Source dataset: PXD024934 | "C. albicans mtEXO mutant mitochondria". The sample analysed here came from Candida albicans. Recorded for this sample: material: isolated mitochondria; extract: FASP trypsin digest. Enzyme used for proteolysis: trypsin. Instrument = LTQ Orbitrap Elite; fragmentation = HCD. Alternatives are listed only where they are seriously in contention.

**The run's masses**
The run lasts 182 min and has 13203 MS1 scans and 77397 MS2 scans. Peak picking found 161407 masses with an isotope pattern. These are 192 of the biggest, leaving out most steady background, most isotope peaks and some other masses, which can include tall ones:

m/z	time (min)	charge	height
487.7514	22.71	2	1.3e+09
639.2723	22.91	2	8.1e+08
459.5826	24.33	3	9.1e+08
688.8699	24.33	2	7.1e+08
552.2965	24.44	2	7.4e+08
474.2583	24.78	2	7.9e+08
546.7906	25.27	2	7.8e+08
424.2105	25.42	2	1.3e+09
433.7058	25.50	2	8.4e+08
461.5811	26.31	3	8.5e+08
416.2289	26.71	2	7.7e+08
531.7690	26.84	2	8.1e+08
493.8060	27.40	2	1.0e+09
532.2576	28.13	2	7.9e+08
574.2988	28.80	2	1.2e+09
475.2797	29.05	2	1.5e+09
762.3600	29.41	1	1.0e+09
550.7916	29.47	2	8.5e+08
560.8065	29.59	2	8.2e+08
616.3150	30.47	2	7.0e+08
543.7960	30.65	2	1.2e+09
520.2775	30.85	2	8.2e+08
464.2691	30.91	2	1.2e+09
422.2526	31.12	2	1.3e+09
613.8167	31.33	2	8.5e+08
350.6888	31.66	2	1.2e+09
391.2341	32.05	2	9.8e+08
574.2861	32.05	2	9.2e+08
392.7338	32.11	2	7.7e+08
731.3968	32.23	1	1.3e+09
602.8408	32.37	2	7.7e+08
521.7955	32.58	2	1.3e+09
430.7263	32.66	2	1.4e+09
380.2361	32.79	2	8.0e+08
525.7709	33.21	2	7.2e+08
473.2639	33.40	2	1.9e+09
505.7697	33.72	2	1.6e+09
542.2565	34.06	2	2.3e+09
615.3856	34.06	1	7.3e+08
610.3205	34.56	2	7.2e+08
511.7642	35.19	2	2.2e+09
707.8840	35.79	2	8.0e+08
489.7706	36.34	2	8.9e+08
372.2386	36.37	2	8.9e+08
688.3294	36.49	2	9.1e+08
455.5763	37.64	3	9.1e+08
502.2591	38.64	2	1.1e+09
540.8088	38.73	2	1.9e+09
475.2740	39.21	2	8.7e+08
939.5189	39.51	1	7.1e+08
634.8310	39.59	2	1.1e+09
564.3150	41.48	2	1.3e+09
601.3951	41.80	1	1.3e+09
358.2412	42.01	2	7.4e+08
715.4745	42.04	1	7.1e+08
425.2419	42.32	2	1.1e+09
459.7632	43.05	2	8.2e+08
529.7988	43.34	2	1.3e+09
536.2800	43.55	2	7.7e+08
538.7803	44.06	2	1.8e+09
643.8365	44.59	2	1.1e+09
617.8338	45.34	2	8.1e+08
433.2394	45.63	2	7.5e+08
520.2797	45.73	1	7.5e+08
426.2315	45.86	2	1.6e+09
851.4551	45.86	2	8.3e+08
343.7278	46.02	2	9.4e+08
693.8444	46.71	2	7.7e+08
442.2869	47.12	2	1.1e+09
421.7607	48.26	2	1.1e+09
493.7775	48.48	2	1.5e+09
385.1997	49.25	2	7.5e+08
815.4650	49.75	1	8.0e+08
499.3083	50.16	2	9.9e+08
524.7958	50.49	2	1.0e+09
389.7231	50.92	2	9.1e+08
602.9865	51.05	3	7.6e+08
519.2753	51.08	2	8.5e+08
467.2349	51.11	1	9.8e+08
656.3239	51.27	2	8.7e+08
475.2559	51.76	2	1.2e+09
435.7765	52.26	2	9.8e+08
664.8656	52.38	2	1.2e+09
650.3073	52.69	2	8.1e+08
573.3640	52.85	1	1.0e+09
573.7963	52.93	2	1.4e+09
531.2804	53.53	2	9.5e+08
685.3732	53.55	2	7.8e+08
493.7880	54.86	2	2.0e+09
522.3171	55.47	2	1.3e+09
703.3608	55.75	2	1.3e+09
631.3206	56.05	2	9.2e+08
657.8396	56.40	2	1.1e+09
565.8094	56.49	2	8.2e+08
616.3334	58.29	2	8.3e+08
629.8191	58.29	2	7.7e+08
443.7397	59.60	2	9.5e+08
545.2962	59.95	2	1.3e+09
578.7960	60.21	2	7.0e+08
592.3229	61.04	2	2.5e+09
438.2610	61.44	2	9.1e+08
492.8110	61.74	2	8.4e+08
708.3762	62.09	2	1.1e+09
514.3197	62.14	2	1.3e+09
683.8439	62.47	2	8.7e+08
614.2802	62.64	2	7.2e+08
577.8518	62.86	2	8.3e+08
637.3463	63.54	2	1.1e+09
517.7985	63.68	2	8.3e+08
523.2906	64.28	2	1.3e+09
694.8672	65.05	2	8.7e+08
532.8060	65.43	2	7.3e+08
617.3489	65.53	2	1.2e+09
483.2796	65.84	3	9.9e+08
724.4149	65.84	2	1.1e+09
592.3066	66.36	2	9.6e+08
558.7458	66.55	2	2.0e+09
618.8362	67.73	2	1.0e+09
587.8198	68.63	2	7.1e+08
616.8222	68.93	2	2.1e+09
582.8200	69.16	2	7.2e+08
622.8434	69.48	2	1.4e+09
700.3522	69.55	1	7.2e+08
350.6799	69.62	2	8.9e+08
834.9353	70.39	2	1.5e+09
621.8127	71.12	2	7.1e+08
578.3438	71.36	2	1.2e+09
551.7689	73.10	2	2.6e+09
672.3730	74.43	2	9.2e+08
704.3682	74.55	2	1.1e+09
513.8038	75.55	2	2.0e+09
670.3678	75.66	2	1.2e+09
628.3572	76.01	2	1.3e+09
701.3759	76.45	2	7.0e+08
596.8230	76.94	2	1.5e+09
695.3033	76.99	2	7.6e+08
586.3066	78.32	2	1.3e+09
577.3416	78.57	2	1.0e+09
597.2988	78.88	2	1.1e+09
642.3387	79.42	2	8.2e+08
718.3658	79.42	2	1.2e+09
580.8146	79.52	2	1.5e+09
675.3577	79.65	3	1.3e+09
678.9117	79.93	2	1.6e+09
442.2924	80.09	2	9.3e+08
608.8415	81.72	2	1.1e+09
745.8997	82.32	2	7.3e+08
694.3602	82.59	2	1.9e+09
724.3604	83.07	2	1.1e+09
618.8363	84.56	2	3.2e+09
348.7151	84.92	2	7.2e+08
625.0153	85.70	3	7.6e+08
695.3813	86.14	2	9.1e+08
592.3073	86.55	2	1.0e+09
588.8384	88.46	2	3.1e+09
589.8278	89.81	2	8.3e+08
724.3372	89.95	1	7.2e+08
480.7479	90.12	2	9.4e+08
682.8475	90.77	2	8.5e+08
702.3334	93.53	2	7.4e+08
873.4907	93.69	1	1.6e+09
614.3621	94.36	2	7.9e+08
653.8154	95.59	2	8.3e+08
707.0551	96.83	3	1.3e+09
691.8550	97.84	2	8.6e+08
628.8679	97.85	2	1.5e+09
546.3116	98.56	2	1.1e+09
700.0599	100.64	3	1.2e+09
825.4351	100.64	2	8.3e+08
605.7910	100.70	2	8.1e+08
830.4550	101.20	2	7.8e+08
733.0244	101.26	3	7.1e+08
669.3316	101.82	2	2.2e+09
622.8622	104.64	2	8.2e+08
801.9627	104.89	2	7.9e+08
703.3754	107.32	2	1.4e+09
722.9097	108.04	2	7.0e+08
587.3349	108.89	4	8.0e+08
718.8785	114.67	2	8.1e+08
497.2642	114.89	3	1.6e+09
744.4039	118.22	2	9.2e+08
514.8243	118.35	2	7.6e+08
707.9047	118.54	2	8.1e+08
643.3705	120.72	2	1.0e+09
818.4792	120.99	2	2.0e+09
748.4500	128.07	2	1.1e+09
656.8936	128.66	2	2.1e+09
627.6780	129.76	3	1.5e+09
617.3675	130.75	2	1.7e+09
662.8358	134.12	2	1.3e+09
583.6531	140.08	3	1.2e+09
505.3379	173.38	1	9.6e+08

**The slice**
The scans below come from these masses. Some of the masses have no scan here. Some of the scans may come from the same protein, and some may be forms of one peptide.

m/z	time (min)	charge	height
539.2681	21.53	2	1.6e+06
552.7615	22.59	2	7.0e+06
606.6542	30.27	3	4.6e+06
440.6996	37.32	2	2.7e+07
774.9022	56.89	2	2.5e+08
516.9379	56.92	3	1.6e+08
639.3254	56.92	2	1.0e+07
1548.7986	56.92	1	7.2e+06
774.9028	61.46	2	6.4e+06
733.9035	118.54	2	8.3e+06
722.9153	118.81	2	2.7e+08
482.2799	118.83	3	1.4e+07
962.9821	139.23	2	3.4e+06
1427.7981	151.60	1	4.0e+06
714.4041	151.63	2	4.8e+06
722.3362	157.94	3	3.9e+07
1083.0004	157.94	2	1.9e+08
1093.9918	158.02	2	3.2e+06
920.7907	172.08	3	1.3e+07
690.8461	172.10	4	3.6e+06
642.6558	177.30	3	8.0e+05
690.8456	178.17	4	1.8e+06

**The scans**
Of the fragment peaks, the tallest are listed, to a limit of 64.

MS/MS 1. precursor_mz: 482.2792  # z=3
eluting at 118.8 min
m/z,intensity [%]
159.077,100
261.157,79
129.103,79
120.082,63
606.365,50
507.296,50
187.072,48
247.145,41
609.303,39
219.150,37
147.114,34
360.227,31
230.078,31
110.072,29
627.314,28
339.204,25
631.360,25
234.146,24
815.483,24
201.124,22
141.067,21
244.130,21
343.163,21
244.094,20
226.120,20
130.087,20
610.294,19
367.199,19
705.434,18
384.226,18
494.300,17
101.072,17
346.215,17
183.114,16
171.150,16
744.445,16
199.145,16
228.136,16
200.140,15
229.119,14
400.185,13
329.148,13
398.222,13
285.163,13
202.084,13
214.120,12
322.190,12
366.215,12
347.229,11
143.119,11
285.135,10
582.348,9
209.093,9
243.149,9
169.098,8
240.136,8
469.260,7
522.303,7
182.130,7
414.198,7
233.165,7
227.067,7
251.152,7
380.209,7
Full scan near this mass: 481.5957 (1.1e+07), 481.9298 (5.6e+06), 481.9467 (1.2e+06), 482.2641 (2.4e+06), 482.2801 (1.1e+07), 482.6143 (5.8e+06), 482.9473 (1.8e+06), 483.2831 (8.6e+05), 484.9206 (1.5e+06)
Sequence: QVGVQDLVVFVNK, 99%
Source protein: Elongation factor Tu (TUF1, Q5ABC3)
Ion assignments:
m/z 101.07: a1
m/z 120.08: imm(F)
m/z 129.10: y1-H2O
m/z 130.09: y1-NH3
m/z 147.11: y1
m/z 200.14: a2
m/z 228.14: b2
m/z 243.15: y2-H2O
m/z 244.13: y2-NH3
m/z 261.16: y2
m/z 343.16: internal-VQD
m/z 346.22: internal-VVF
m/z 360.23: y3
m/z 366.22: b4-H2O
m/z 367.20: b4-NH3
m/z 384.23: b4
m/z 400.19: internal-GVQD
m/z 507.30: y4
m/z 522.30: y9-H2O++
m/z 606.37: y5
m/z 609.30: b6-H2O
m/z 627.31: b6
m/z 705.43: y6

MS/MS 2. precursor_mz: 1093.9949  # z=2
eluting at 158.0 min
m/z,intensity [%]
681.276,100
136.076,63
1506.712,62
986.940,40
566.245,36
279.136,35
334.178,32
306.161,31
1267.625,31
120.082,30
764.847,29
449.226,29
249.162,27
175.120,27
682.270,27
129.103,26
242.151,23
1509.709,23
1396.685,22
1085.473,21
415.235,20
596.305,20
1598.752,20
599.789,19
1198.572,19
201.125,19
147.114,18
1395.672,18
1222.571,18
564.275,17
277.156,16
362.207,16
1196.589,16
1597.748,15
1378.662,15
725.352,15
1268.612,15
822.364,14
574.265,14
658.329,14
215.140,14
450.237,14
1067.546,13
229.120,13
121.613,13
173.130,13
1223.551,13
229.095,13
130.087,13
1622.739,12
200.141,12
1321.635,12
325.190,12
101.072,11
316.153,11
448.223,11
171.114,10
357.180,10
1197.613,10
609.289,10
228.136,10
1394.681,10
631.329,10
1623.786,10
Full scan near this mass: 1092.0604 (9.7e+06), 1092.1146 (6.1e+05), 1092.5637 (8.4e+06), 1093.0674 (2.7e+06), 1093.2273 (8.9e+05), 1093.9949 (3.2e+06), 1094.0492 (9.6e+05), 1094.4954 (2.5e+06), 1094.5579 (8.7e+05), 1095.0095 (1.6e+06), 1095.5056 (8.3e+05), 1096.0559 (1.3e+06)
Sequence: VDTIDDPEMLELVEMEMR and a sodium ion in place of a proton (+21.982 Da), position not fixed by the fragments, 40%; none of these, 60%
Source protein: Elongation factor Tu (TUF1, Q5ABC3), if the peptide is right
Ion assignments:
m/z 175.12: y1
m/z 306.16: y2
m/z 316.15: b3
m/z 566.25: b5
m/z 681.28: b6
m/z 986.94: y16++
m/z 1085.47: prec-NH3++
m/z 1506.71: y12

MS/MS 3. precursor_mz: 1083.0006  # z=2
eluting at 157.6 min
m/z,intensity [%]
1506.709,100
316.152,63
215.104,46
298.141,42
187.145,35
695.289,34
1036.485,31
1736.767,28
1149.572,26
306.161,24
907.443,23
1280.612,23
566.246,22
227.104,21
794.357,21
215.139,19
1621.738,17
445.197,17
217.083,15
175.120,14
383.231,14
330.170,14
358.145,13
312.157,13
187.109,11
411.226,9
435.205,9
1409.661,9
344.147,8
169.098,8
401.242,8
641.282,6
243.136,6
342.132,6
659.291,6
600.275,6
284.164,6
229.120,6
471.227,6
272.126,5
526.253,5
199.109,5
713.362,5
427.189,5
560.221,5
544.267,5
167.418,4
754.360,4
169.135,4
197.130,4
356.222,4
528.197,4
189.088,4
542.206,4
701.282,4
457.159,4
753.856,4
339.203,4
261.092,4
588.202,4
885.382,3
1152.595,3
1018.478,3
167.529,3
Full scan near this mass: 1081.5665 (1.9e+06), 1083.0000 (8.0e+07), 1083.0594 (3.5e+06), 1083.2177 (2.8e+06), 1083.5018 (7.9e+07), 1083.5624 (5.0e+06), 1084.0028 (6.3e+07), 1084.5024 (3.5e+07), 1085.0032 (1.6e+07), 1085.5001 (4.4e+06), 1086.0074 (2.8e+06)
Sequence: VDTIDDPEMLELVEMEMR, 99%
Source protein: Elongation factor Tu (TUF1, Q5ABC3)
Ion assignments:
m/z 175.12: y1
m/z 187.11: a2
m/z 187.15: internal-TI-CO
m/z 189.09: internal-DT-CO
m/z 197.13: internal-TI-H2O
m/z 199.11: internal-PE-CO
m/z 215.10: b2
m/z 215.14: internal-TI
m/z 217.08: internal-DT
m/z 227.10: internal-PE
m/z 229.12: internal-ID
m/z 243.14: internal-LE
m/z 261.09: internal-EM
m/z 298.14: b3-H2O
m/z 306.16: y2
m/z 312.16: internal-DTI-H2O
m/z 316.15: b3
m/z 330.17: internal-DTI
m/z 342.13: internal-DPE
m/z 344.15: internal-IDD
m/z 356.22: internal-LEL
m/z 358.15: internal-PEM
m/z 411.23: b4-H2O
m/z 435.21: y3
m/z 445.20: internal-DTID
m/z 457.16: internal-DDPE
m/z 471.23: internal-PEML
m/z 526.25: b5-H2O
m/z 544.27: b5
m/z 566.25: y4
m/z 600.28: internal-PEMLE
m/z 641.28: b6-H2O
m/z 659.29: b6
m/z 695.29: y5
m/z 713.36: internal-PEMLEL
m/z 753.86: y12++
m/z 754.36: y12++ M+1
m/z 794.36: y6
m/z 885.38: b8
m/z 907.44: y7
m/z 1018.48: y8-H2O
m/z 1036.49: y8
m/z 1149.57: y9
m/z 1280.61: y10
m/z 1409.66: y11
m/z 1506.71: y12
m/z 1621.74: y13
m/z 1736.77: y14

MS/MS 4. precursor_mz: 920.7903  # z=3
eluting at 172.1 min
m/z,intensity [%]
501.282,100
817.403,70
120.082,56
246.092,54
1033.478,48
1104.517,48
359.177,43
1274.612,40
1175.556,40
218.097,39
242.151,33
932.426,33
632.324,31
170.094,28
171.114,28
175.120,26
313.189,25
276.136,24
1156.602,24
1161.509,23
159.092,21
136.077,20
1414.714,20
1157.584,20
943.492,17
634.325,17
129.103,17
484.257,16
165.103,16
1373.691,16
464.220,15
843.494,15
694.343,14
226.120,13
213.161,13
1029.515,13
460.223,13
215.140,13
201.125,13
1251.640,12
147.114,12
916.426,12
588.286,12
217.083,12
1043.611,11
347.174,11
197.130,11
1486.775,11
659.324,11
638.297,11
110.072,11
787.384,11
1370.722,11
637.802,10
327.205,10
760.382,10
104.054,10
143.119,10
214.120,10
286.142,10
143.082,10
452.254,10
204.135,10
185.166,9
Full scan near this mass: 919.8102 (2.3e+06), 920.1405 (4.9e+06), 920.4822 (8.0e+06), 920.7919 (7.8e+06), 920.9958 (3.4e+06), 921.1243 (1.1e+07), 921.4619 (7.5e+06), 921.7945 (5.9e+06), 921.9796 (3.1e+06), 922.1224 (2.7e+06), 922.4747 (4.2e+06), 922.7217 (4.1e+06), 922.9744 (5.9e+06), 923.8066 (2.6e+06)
Sequence: NMITGAAQMDGAIIVVAATDGQMPQTR, 99%
Source protein: Elongation factor Tu (TUF1, Q5ABC3)
Ion assignments:
m/z 104.05: imm(M)
m/z 143.08: internal-AA
m/z 143.12: internal-VA-CO
m/z 171.11: internal-VA
m/z 175.12: y1
m/z 185.17: internal-IV-CO
m/z 197.13: internal-IT-H2O
m/z 213.16: internal-IV
m/z 215.14: internal-IT
m/z 217.08: internal-TD
m/z 218.10: a2
m/z 226.12: internal-PQ
m/z 242.15: internal-GAI
m/z 246.09: b2
m/z 359.18: b3
m/z 460.22: b4
m/z 484.26: y4-NH3
m/z 501.28: y4
m/z 588.29: b6
m/z 632.32: y5
m/z 659.32: b7
m/z 760.38: y6
m/z 787.38: b8
m/z 817.40: y7
m/z 932.43: y8
m/z 1033.48: y9
m/z 1104.52: y10
m/z 1161.51: b12
m/z 1175.56: y11
m/z 1373.69: y13
m/z 1486.78: y14

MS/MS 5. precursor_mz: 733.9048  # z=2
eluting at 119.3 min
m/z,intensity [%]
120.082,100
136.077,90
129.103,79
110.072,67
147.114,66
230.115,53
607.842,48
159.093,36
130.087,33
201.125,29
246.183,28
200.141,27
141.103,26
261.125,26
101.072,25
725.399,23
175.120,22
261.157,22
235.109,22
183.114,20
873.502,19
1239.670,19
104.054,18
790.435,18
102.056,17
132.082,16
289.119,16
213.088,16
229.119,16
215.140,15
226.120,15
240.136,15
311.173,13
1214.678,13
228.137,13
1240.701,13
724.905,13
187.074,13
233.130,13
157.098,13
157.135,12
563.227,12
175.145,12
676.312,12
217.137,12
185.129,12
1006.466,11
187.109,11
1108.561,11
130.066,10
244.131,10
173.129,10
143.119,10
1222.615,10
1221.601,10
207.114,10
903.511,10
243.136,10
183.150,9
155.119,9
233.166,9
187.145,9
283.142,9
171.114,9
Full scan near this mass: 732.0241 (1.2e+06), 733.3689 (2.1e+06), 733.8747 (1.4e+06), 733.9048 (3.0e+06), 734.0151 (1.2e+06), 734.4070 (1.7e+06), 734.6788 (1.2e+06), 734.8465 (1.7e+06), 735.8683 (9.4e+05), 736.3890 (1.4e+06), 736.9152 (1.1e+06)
Sequence: unidentified

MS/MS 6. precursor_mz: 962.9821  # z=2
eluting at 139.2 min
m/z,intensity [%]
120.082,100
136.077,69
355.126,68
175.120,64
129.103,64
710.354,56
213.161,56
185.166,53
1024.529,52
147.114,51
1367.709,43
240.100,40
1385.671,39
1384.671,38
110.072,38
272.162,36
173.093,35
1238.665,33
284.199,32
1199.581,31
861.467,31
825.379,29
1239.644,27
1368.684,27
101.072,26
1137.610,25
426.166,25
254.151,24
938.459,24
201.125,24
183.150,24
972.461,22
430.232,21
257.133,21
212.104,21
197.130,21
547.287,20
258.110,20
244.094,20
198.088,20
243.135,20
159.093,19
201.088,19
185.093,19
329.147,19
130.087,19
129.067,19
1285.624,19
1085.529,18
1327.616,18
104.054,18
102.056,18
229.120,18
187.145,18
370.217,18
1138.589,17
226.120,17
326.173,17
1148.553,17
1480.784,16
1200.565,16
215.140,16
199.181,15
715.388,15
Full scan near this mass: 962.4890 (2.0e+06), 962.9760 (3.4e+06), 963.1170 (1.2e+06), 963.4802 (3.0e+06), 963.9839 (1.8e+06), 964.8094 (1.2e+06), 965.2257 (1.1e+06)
Sequence: VLAEQGGANFLDYGSIDR, 99%
Source protein: Elongation factor Tu (TUF1, Q5ABC3)
Ion assignments:
m/z 101.07: imm(Q)
m/z 102.06: imm(E)
m/z 120.08: imm(F)
m/z 136.08: imm(Y)
m/z 175.12: y1
m/z 185.17: a2
m/z 213.16: b2
m/z 284.20: b3
m/z 329.15: internal-AEQ
m/z 547.29: y5
m/z 710.35: y6
m/z 825.38: y7
m/z 938.46: y8
m/z 1085.53: y9
m/z 1199.58: y10
m/z 1327.62: y12
m/z 1384.67: y13
m/z 1385.67: y13 M+1

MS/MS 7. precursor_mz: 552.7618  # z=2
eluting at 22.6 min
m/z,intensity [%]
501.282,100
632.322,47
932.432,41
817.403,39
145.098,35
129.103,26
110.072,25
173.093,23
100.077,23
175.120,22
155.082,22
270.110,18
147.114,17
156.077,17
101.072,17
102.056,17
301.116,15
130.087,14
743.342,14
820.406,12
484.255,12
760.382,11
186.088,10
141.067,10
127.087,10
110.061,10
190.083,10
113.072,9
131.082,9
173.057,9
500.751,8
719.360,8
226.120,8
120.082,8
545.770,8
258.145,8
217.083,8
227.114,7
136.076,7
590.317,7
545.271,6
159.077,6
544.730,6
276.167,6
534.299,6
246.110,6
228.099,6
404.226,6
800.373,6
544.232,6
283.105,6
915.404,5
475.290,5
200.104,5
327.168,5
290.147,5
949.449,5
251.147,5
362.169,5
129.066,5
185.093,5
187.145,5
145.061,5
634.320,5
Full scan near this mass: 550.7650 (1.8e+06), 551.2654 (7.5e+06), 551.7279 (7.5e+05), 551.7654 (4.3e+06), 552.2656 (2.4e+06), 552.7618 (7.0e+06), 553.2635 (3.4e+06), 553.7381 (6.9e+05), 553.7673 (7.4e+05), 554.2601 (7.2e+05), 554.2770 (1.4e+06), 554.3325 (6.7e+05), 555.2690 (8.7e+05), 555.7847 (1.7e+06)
Against scan 4, the neutral mass is about 1655.84 Da lighter. Shared peaks include scan 4's y1, y4, y5, y6, y7 and y8.
Sequence: ATDGQMPQTR, 99%
Source protein: Elongation factor Tu (TUF1, Q5ABC3)
Ion assignments:
m/z 101.07: imm(Q)
m/z 145.06: internal-DG-CO
m/z 145.10: a2
m/z 155.08: b2-H2O
m/z 173.06: internal-DG
m/z 173.09: b2
m/z 175.12: y1
m/z 186.09: internal-GQ
m/z 217.08: internal-TD
m/z 226.12: internal-PQ
m/z 270.11: b3-H2O
m/z 276.17: y2
m/z 301.12: internal-DGQ
m/z 327.17: internal-PQT
m/z 404.23: y3
m/z 484.26: y4-NH3
m/z 501.28: y4
m/z 632.32: y5
m/z 760.38: y6
m/z 800.37: y7-NH3
m/z 817.40: y7
m/z 915.40: y8-NH3
m/z 932.43: y8

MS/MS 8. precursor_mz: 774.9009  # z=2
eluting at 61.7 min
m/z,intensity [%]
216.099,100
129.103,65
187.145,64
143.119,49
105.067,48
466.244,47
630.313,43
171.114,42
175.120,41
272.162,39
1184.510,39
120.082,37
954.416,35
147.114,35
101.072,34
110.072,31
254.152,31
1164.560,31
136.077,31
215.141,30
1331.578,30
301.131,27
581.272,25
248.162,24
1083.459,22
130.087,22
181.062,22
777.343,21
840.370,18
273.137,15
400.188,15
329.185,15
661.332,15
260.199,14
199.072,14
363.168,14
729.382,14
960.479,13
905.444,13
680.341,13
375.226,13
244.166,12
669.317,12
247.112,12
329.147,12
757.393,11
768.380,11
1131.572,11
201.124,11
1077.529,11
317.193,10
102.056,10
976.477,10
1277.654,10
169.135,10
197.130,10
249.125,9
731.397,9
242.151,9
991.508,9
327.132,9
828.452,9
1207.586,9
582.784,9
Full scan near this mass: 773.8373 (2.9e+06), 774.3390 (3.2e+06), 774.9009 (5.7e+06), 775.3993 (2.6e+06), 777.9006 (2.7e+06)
Sequence: GITISTAHVEYETK, 99%
Source protein: Elongation factor Tu (TUF1, Q5ABC3)
Ion assignments:
m/z 102.06: imm(E)
m/z 110.07: imm(H)
m/z 129.10: y1-H2O
m/z 130.09: y1-NH3
m/z 136.08: imm(Y)
m/z 143.12: a2
m/z 147.11: y1
m/z 171.11: b2
m/z 244.17: a3
m/z 248.16: y2
m/z 254.15: b3-H2O
m/z 272.16: b3
m/z 582.78: y10++
m/z 669.32: y5
m/z 768.38: y6
m/z 905.44: y7
m/z 976.48: y8
m/z 1077.53: y9
m/z 1164.56: y10
m/z 1277.65: y11
Probable co-eluting peptide: SQFTENC[Carbamidomethyl]VDGSFR, 2+, precursor 773.84. Ions: y1 175.12, b2 216.10, b3 363.17, y4 466.24, y5 581.27, y6 680.34, y7 840.37, y8 954.42, y9 1083.46, y10 1184.51, y11 1331.58

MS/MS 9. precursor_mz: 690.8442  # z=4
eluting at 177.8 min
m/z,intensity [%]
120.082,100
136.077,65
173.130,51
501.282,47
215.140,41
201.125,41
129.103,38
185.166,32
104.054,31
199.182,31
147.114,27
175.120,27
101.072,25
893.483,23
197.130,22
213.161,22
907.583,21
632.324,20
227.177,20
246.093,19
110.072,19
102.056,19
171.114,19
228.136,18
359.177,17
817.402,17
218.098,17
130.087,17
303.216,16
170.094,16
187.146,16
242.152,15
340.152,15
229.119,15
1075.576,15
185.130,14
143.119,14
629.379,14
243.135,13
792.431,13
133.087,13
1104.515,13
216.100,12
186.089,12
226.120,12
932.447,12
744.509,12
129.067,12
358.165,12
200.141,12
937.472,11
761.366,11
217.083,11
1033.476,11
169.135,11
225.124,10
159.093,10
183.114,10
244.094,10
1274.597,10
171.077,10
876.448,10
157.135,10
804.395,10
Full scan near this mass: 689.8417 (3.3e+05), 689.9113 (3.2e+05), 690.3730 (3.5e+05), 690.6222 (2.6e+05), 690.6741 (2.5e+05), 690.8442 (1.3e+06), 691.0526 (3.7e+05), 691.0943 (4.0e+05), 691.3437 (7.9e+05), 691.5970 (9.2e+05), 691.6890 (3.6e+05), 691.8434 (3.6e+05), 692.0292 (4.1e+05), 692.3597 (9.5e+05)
Same neutral mass as scan 4, at another charge, but 6 min later. The peaks in common include scan 4's b2, b3, y1, y4, y5, y7, y9 and y10.
Sequence: NMITGAAQMDGAIIVVAATDGQMPQTR, 90%
Source protein: Elongation factor Tu (TUF1, Q5ABC3)
Ion assignments:
m/z 101.07: imm(Q)
m/z 104.05: imm(M)
m/z 175.12: y1
m/z 218.10: a2
m/z 246.09: b2
m/z 359.18: b3
m/z 501.28: y4
m/z 632.32: y5
m/z 817.40: y7
m/z 1033.48: y9
m/z 1104.52: y10
m/z 1274.60: b13

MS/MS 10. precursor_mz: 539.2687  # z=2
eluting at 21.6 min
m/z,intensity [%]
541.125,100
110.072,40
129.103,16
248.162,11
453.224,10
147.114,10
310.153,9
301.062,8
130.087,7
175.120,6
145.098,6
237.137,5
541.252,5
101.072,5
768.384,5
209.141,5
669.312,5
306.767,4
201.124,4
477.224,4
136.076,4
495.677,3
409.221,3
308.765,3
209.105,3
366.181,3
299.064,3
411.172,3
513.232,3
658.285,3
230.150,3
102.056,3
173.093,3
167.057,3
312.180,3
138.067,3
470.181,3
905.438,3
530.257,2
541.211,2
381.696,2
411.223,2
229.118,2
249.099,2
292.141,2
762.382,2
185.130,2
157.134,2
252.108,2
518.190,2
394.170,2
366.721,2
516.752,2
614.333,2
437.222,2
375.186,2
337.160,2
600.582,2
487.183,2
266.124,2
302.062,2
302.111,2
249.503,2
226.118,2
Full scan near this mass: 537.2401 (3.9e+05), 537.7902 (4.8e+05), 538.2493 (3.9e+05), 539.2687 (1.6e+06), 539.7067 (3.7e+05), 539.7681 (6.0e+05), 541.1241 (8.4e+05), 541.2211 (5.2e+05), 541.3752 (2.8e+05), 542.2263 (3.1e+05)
Compared with scan 8, this peptide measures about 471.26 Da lighter. Shared peaks include that scan's y1, y2, y5, y6 and y7.
Sequence: TAHVEYETK, 98%
Source protein: Elongation factor Tu (TUF1, Q5ABC3)
Ion assignments:
m/z 102.06: imm(E)
m/z 110.07: imm(H)
m/z 129.10: y1-H2O
m/z 130.09: y1-NH3
m/z 136.08: imm(Y)
m/z 145.10: a2
m/z 147.11: y1
m/z 173.09: b2
m/z 230.15: y2-H2O
m/z 248.16: y2
m/z 292.14: b3-H2O
m/z 310.15: b3
m/z 366.18: internal-HVE
m/z 409.22: b4
m/z 453.22: y7++
m/z 530.26: prec-H2O++
m/z 669.31: y5
m/z 768.38: y6
m/z 905.44: y7

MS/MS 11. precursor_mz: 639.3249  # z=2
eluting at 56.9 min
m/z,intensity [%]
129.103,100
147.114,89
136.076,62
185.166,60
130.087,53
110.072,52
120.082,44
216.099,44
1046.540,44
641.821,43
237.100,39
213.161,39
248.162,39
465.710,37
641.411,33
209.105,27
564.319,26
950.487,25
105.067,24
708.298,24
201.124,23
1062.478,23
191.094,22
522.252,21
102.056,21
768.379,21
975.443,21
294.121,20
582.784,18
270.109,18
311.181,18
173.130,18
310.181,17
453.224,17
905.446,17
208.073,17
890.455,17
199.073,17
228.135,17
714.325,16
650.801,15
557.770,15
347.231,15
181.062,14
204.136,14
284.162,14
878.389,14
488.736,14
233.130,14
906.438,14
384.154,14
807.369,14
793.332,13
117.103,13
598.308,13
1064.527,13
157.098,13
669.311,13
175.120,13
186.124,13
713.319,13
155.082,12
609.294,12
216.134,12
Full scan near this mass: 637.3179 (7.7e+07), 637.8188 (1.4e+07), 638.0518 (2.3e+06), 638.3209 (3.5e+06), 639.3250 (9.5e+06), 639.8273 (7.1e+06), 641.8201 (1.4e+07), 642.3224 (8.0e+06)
Compared with scan 10, the neutral mass is about 200.11 Da heavier. The peaks in common include that scan's y1, y2, y5, y6, y7 and y7++.
Sequence: ISTAHVEYETK, 99%
Source protein: Elongation factor Tu (TUF1, Q5ABC3)
Ion assignments:
m/z 102.06: imm(E)
m/z 110.07: imm(H)
m/z 129.10: y1-H2O
m/z 130.09: y1-NH3
m/z 136.08: imm(Y)
m/z 147.11: y1
m/z 173.13: a2
m/z 201.12: b2
m/z 248.16: y2
m/z 284.16: b3-H2O
m/z 453.22: y7++
m/z 522.25: y4-H2O
m/z 582.78: y10++
m/z 669.31: y5
m/z 768.38: y6
m/z 905.45: y7

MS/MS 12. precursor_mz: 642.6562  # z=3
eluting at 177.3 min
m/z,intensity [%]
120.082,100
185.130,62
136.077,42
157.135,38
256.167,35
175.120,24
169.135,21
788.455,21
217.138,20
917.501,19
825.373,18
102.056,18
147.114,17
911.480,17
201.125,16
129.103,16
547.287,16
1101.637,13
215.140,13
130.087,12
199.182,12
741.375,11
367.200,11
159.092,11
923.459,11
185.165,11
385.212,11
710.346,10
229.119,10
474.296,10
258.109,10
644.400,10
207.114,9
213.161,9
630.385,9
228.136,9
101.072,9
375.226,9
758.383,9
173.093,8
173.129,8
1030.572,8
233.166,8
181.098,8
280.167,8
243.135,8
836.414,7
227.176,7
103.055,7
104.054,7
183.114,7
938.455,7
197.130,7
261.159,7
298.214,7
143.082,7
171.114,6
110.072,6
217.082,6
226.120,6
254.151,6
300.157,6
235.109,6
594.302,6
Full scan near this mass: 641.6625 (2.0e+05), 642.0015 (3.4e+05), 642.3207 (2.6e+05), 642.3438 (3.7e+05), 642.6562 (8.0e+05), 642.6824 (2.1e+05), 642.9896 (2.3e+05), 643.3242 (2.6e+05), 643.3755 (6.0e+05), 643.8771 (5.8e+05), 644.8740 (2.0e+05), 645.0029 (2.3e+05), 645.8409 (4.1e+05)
Sequence: VLAEQGGANFLDYGSIDR isolated at M+1, 90%
Source protein: Elongation factor Tu (TUF1, Q5ABC3)
Ion assignments:
m/z 101.07: imm(Q)
m/z 102.06: imm(E)
m/z 120.08: imm(F)
m/z 136.08: imm(Y)
m/z 175.12: y1
m/z 185.17: a2
m/z 213.16: b2
m/z 385.21: y3-H2O
m/z 547.29: y5
m/z 710.35: y6
m/z 825.37: y7
m/z 938.46: y8

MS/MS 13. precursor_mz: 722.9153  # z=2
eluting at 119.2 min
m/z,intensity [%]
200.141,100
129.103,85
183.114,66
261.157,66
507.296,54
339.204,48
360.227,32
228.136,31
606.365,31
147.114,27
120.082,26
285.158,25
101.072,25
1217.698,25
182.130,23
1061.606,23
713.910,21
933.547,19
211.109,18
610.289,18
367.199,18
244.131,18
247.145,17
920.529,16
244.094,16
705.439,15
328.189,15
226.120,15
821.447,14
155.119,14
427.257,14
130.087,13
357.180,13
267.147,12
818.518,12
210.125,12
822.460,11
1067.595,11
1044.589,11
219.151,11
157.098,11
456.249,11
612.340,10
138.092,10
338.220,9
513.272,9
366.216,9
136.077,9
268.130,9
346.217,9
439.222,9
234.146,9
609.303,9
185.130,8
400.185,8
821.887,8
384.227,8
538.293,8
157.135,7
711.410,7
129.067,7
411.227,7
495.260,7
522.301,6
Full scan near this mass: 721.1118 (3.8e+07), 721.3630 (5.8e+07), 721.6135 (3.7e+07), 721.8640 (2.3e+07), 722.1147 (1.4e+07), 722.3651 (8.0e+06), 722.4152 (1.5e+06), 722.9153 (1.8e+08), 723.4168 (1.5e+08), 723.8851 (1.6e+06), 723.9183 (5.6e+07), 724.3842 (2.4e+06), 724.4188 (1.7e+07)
Same neutral mass as scan 1, at another charge and at about the same time. The peaks in common include that scan's b2, b4, y1, y2, y3, y4, y5 and y6.
Sequence: QVGVQDLVVFVNK, 99%
Source protein: Elongation factor Tu (TUF1, Q5ABC3)
Ion assignments:
m/z 101.07: a1
m/z 120.08: imm(F)
m/z 129.10: y1-H2O
m/z 130.09: y1-NH3
m/z 147.11: y1
m/z 157.10: internal-VG
m/z 200.14: a2
m/z 210.13: b2-H2O
m/z 211.11: b2-NH3
m/z 219.15: internal-VF-CO
m/z 228.14: b2
m/z 244.09: internal-QD
m/z 244.13: y2-NH3
m/z 247.15: internal-VF
m/z 261.16: y2
m/z 267.15: b3-H2O
m/z 268.13: b3-NH3
m/z 285.16: b3
m/z 328.19: internal-DLV
m/z 346.22: internal-VVF
m/z 357.18: internal-QDL
m/z 360.23: y3
m/z 366.22: b4-H2O
m/z 367.20: b4-NH3
m/z 384.23: b4
m/z 400.19: internal-GVQD
m/z 427.26: internal-DLVV
m/z 456.25: internal-VQDL
m/z 495.26: b5-NH3
m/z 507.30: y4
m/z 522.30: y9-H2O++
m/z 606.37: y5
m/z 609.30: b6-H2O
m/z 610.29: b6-NH3
m/z 705.44: y6
m/z 713.91: prec-H2O++
m/z 818.52: y7
m/z 920.53: b9-H2O
m/z 933.55: y8
m/z 1044.59: y9-NH3
m/z 1061.61: y9
m/z 1067.60: b10-H2O
m/z 1217.70: y11

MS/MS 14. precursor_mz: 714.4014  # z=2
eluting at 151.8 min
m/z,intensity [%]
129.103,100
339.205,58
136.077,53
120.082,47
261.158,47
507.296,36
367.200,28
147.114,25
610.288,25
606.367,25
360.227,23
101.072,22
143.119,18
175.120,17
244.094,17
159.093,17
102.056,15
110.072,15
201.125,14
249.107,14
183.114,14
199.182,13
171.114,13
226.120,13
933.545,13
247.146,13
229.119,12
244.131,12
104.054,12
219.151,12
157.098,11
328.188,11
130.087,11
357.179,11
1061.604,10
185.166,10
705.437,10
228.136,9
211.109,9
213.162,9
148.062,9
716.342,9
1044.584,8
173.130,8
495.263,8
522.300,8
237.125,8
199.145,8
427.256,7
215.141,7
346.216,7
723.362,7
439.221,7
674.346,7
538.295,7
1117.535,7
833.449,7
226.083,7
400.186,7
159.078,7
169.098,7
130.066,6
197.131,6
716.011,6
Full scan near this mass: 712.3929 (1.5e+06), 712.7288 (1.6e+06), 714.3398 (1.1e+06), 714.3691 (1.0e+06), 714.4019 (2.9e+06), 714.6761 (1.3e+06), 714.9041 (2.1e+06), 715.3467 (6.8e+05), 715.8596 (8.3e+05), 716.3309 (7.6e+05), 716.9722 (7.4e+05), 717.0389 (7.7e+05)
Compared with scan 1, this peptide measures about 17.03 Da lighter. The peaks in common include that scan's y1, y2, y3, y4, y5 and y6. Moved by the same mass: scan 1's b2 to 211.11, b4 to 367.20, b6 to 610.29.
Sequence: [Gln->pyro-Glu]-QVGVQDLVVFVNK, 99%
Source protein: Elongation factor Tu (TUF1, Q5ABC3)
Ion assignments:
m/z 101.07: imm(Q)
m/z 120.08: imm(F)
m/z 129.10: y1-H2O
m/z 130.09: y1-NH3
m/z 147.11: y1
m/z 183.11: a2
m/z 211.11: b2
m/z 244.13: y2-NH3
m/z 261.16: y2
m/z 328.19: internal-DLV
m/z 339.21: a4
m/z 346.22: internal-VVF
m/z 357.18: internal-QDL
m/z 360.23: y3
m/z 367.20: b4
m/z 400.19: internal-GVQD
m/z 427.26: internal-DLVV
m/z 495.26: b5
m/z 507.30: y4
m/z 522.30: y9-H2O++
m/z 606.37: y5
m/z 610.29: b6
m/z 705.44: y6
m/z 933.55: y8
m/z 1044.58: y9-NH3
m/z 1061.60: y9

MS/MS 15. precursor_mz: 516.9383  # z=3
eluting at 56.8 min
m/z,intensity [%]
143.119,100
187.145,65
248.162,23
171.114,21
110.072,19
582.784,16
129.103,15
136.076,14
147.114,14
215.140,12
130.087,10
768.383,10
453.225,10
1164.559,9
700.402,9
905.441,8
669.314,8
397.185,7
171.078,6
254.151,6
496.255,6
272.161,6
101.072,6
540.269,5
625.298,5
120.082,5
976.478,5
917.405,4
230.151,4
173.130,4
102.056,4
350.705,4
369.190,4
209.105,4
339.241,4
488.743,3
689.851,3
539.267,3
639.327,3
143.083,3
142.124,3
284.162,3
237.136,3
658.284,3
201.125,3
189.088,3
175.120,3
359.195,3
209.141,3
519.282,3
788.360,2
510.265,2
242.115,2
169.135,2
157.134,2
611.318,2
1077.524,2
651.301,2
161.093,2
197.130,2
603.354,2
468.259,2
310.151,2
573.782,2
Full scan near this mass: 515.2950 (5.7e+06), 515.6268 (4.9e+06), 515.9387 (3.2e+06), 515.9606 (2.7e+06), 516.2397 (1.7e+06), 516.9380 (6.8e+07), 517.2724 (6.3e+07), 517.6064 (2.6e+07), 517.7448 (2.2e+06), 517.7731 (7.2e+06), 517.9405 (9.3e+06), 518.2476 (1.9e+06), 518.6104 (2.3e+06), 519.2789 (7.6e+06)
Same neutral mass as scan 8, at another charge, but 5 min earlier. Recurring here: that scan's y2, y5, y6, y7, y8, y9, y10 and y10++.
Sequence: GITISTAHVEYETK, 99%
Source protein: Elongation factor Tu (TUF1, Q5ABC3)
Ion assignments:
m/z 102.06: imm(E)
m/z 110.07: imm(H)
m/z 129.10: y1-H2O
m/z 130.09: y1-NH3
m/z 136.08: imm(Y)
m/z 143.12: a2
m/z 147.11: y1
m/z 161.09: internal-ST-CO
m/z 171.08: internal-ST-H2O
m/z 171.11: b2
m/z 173.13: internal-IS-CO
m/z 187.15: internal-IT-CO
m/z 189.09: internal-ST
m/z 197.13: internal-IT-H2O
m/z 201.13: internal-IS
m/z 209.11: internal-AH
m/z 209.14: internal-HV-CO
m/z 215.14: internal-IT
m/z 230.15: y2-H2O
m/z 237.14: internal-HV
m/z 248.16: y2
m/z 254.15: b3-H2O
m/z 272.16: b3
m/z 310.15: internal-TAH
m/z 359.20: y3-H2O
m/z 397.19: internal-STAH
m/z 453.23: y7++
m/z 488.74: y8++
m/z 539.27: y9++
m/z 540.27: y4
m/z 573.78: y10-H2O++
m/z 582.78: y10++
m/z 639.33: y11++
m/z 651.30: y5-H2O
m/z 669.31: y5
m/z 689.85: y12++
m/z 768.38: y6
m/z 905.44: y7
m/z 976.48: y8
m/z 1077.52: y9
m/z 1164.56: y10

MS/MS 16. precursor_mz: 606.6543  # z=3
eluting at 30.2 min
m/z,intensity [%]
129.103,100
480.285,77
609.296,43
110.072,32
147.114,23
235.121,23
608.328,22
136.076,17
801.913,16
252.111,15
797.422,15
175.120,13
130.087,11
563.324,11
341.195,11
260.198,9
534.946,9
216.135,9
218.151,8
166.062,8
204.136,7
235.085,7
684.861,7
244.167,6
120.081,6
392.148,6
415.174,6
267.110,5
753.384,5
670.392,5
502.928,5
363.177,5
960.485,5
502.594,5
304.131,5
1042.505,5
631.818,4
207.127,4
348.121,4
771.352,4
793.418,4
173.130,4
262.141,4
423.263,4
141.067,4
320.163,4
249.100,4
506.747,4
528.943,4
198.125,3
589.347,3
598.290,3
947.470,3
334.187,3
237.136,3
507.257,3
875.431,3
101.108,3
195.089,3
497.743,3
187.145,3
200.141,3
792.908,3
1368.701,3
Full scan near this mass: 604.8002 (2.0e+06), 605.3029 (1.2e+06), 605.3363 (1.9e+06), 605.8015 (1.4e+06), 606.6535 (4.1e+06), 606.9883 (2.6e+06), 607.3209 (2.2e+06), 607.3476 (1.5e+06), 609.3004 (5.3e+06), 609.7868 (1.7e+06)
Sequence: SKPHVNIGTIGHVDHGK with a sodium ion in place of a proton (+21.982 Da) (unlocalised), 90%
Source protein: Elongation factor Tu (TUF1, Q5ABC3)
Ion assignments:
m/z 101.11: imm(K)
m/z 110.07: imm(H)
m/z 129.10: y1-H2O
m/z 130.09: y1-NH3
m/z 147.11: y1
m/z 198.13: b2-H2O
m/z 204.14: y2
m/z 216.14: b2
m/z 334.19: internal-PHV
m/z 341.20: y3
m/z 502.59: y14+++
m/z 502.93: y14+++ M+1
m/z 534.95: y15+++
m/z 684.86: y13++
m/z 753.38: y14++
m/z 771.35: y7
m/z 792.91: y15-H2O++
m/z 801.91: y15++
m/z 1042.51: y10
m/z 1368.70: y13

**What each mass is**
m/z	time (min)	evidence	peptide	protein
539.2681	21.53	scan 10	TAHVEYETK	TUF1
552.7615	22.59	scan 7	ATDGQMPQTR	TUF1
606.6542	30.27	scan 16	SKPHVNIGTIGHVDHGK plus a sodium ion in place of a proton (+21.982 Da), site not determined	TUF1
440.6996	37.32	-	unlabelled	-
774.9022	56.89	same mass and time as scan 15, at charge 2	GITISTAHVEYETK	TUF1
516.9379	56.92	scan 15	GITISTAHVEYETK	TUF1
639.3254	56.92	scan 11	ISTAHVEYETK	TUF1
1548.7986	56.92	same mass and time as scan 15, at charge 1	GITISTAHVEYETK	TUF1
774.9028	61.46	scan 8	GITISTAHVEYETK	TUF1
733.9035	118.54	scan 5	unlabelled	-
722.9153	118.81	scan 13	QVGVQDLVVFVNK	TUF1
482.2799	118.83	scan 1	QVGVQDLVVFVNK	TUF1
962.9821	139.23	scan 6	VLAEQGGANFLDYGSIDR	TUF1
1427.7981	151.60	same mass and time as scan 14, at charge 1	[Gln->pyro-Glu]-QVGVQDLVVFVNK	TUF1
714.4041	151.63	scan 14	[Gln->pyro-Glu]-QVGVQDLVVFVNK	TUF1
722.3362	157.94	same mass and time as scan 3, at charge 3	VDTIDDPEMLELVEMEMR	TUF1
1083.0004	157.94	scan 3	VDTIDDPEMLELVEMEMR	TUF1
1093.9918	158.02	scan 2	VDTIDDPEMLELVEMEMR with a sodium ion in place of a proton (+21.982 Da) (unlocalised) (only a guess)	TUF1, if the peptide is right
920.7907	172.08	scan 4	NMITGAAQMDGAIIVVAATDGQMPQTR	TUF1
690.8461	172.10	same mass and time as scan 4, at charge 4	NMITGAAQMDGAIIVVAATDGQMPQTR	TUF1
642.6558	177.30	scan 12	VLAEQGGANFLDYGSIDR isolated at M+1	TUF1
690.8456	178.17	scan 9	NMITGAAQMDGAIIVVAATDGQMPQTR	TUF1

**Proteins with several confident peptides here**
- Scans 1, 3, 4, 6, 7, 8, 9, 10, 11, 12, 13, 14, 15 and 16: 9 peptides of Elongation factor Tu (TUF1, Q5ABC3). These scans cover residues 33-49, 59-76, 84-97, 115-141 and 149-179 of its 426 residues. Scan 2 may belong here too.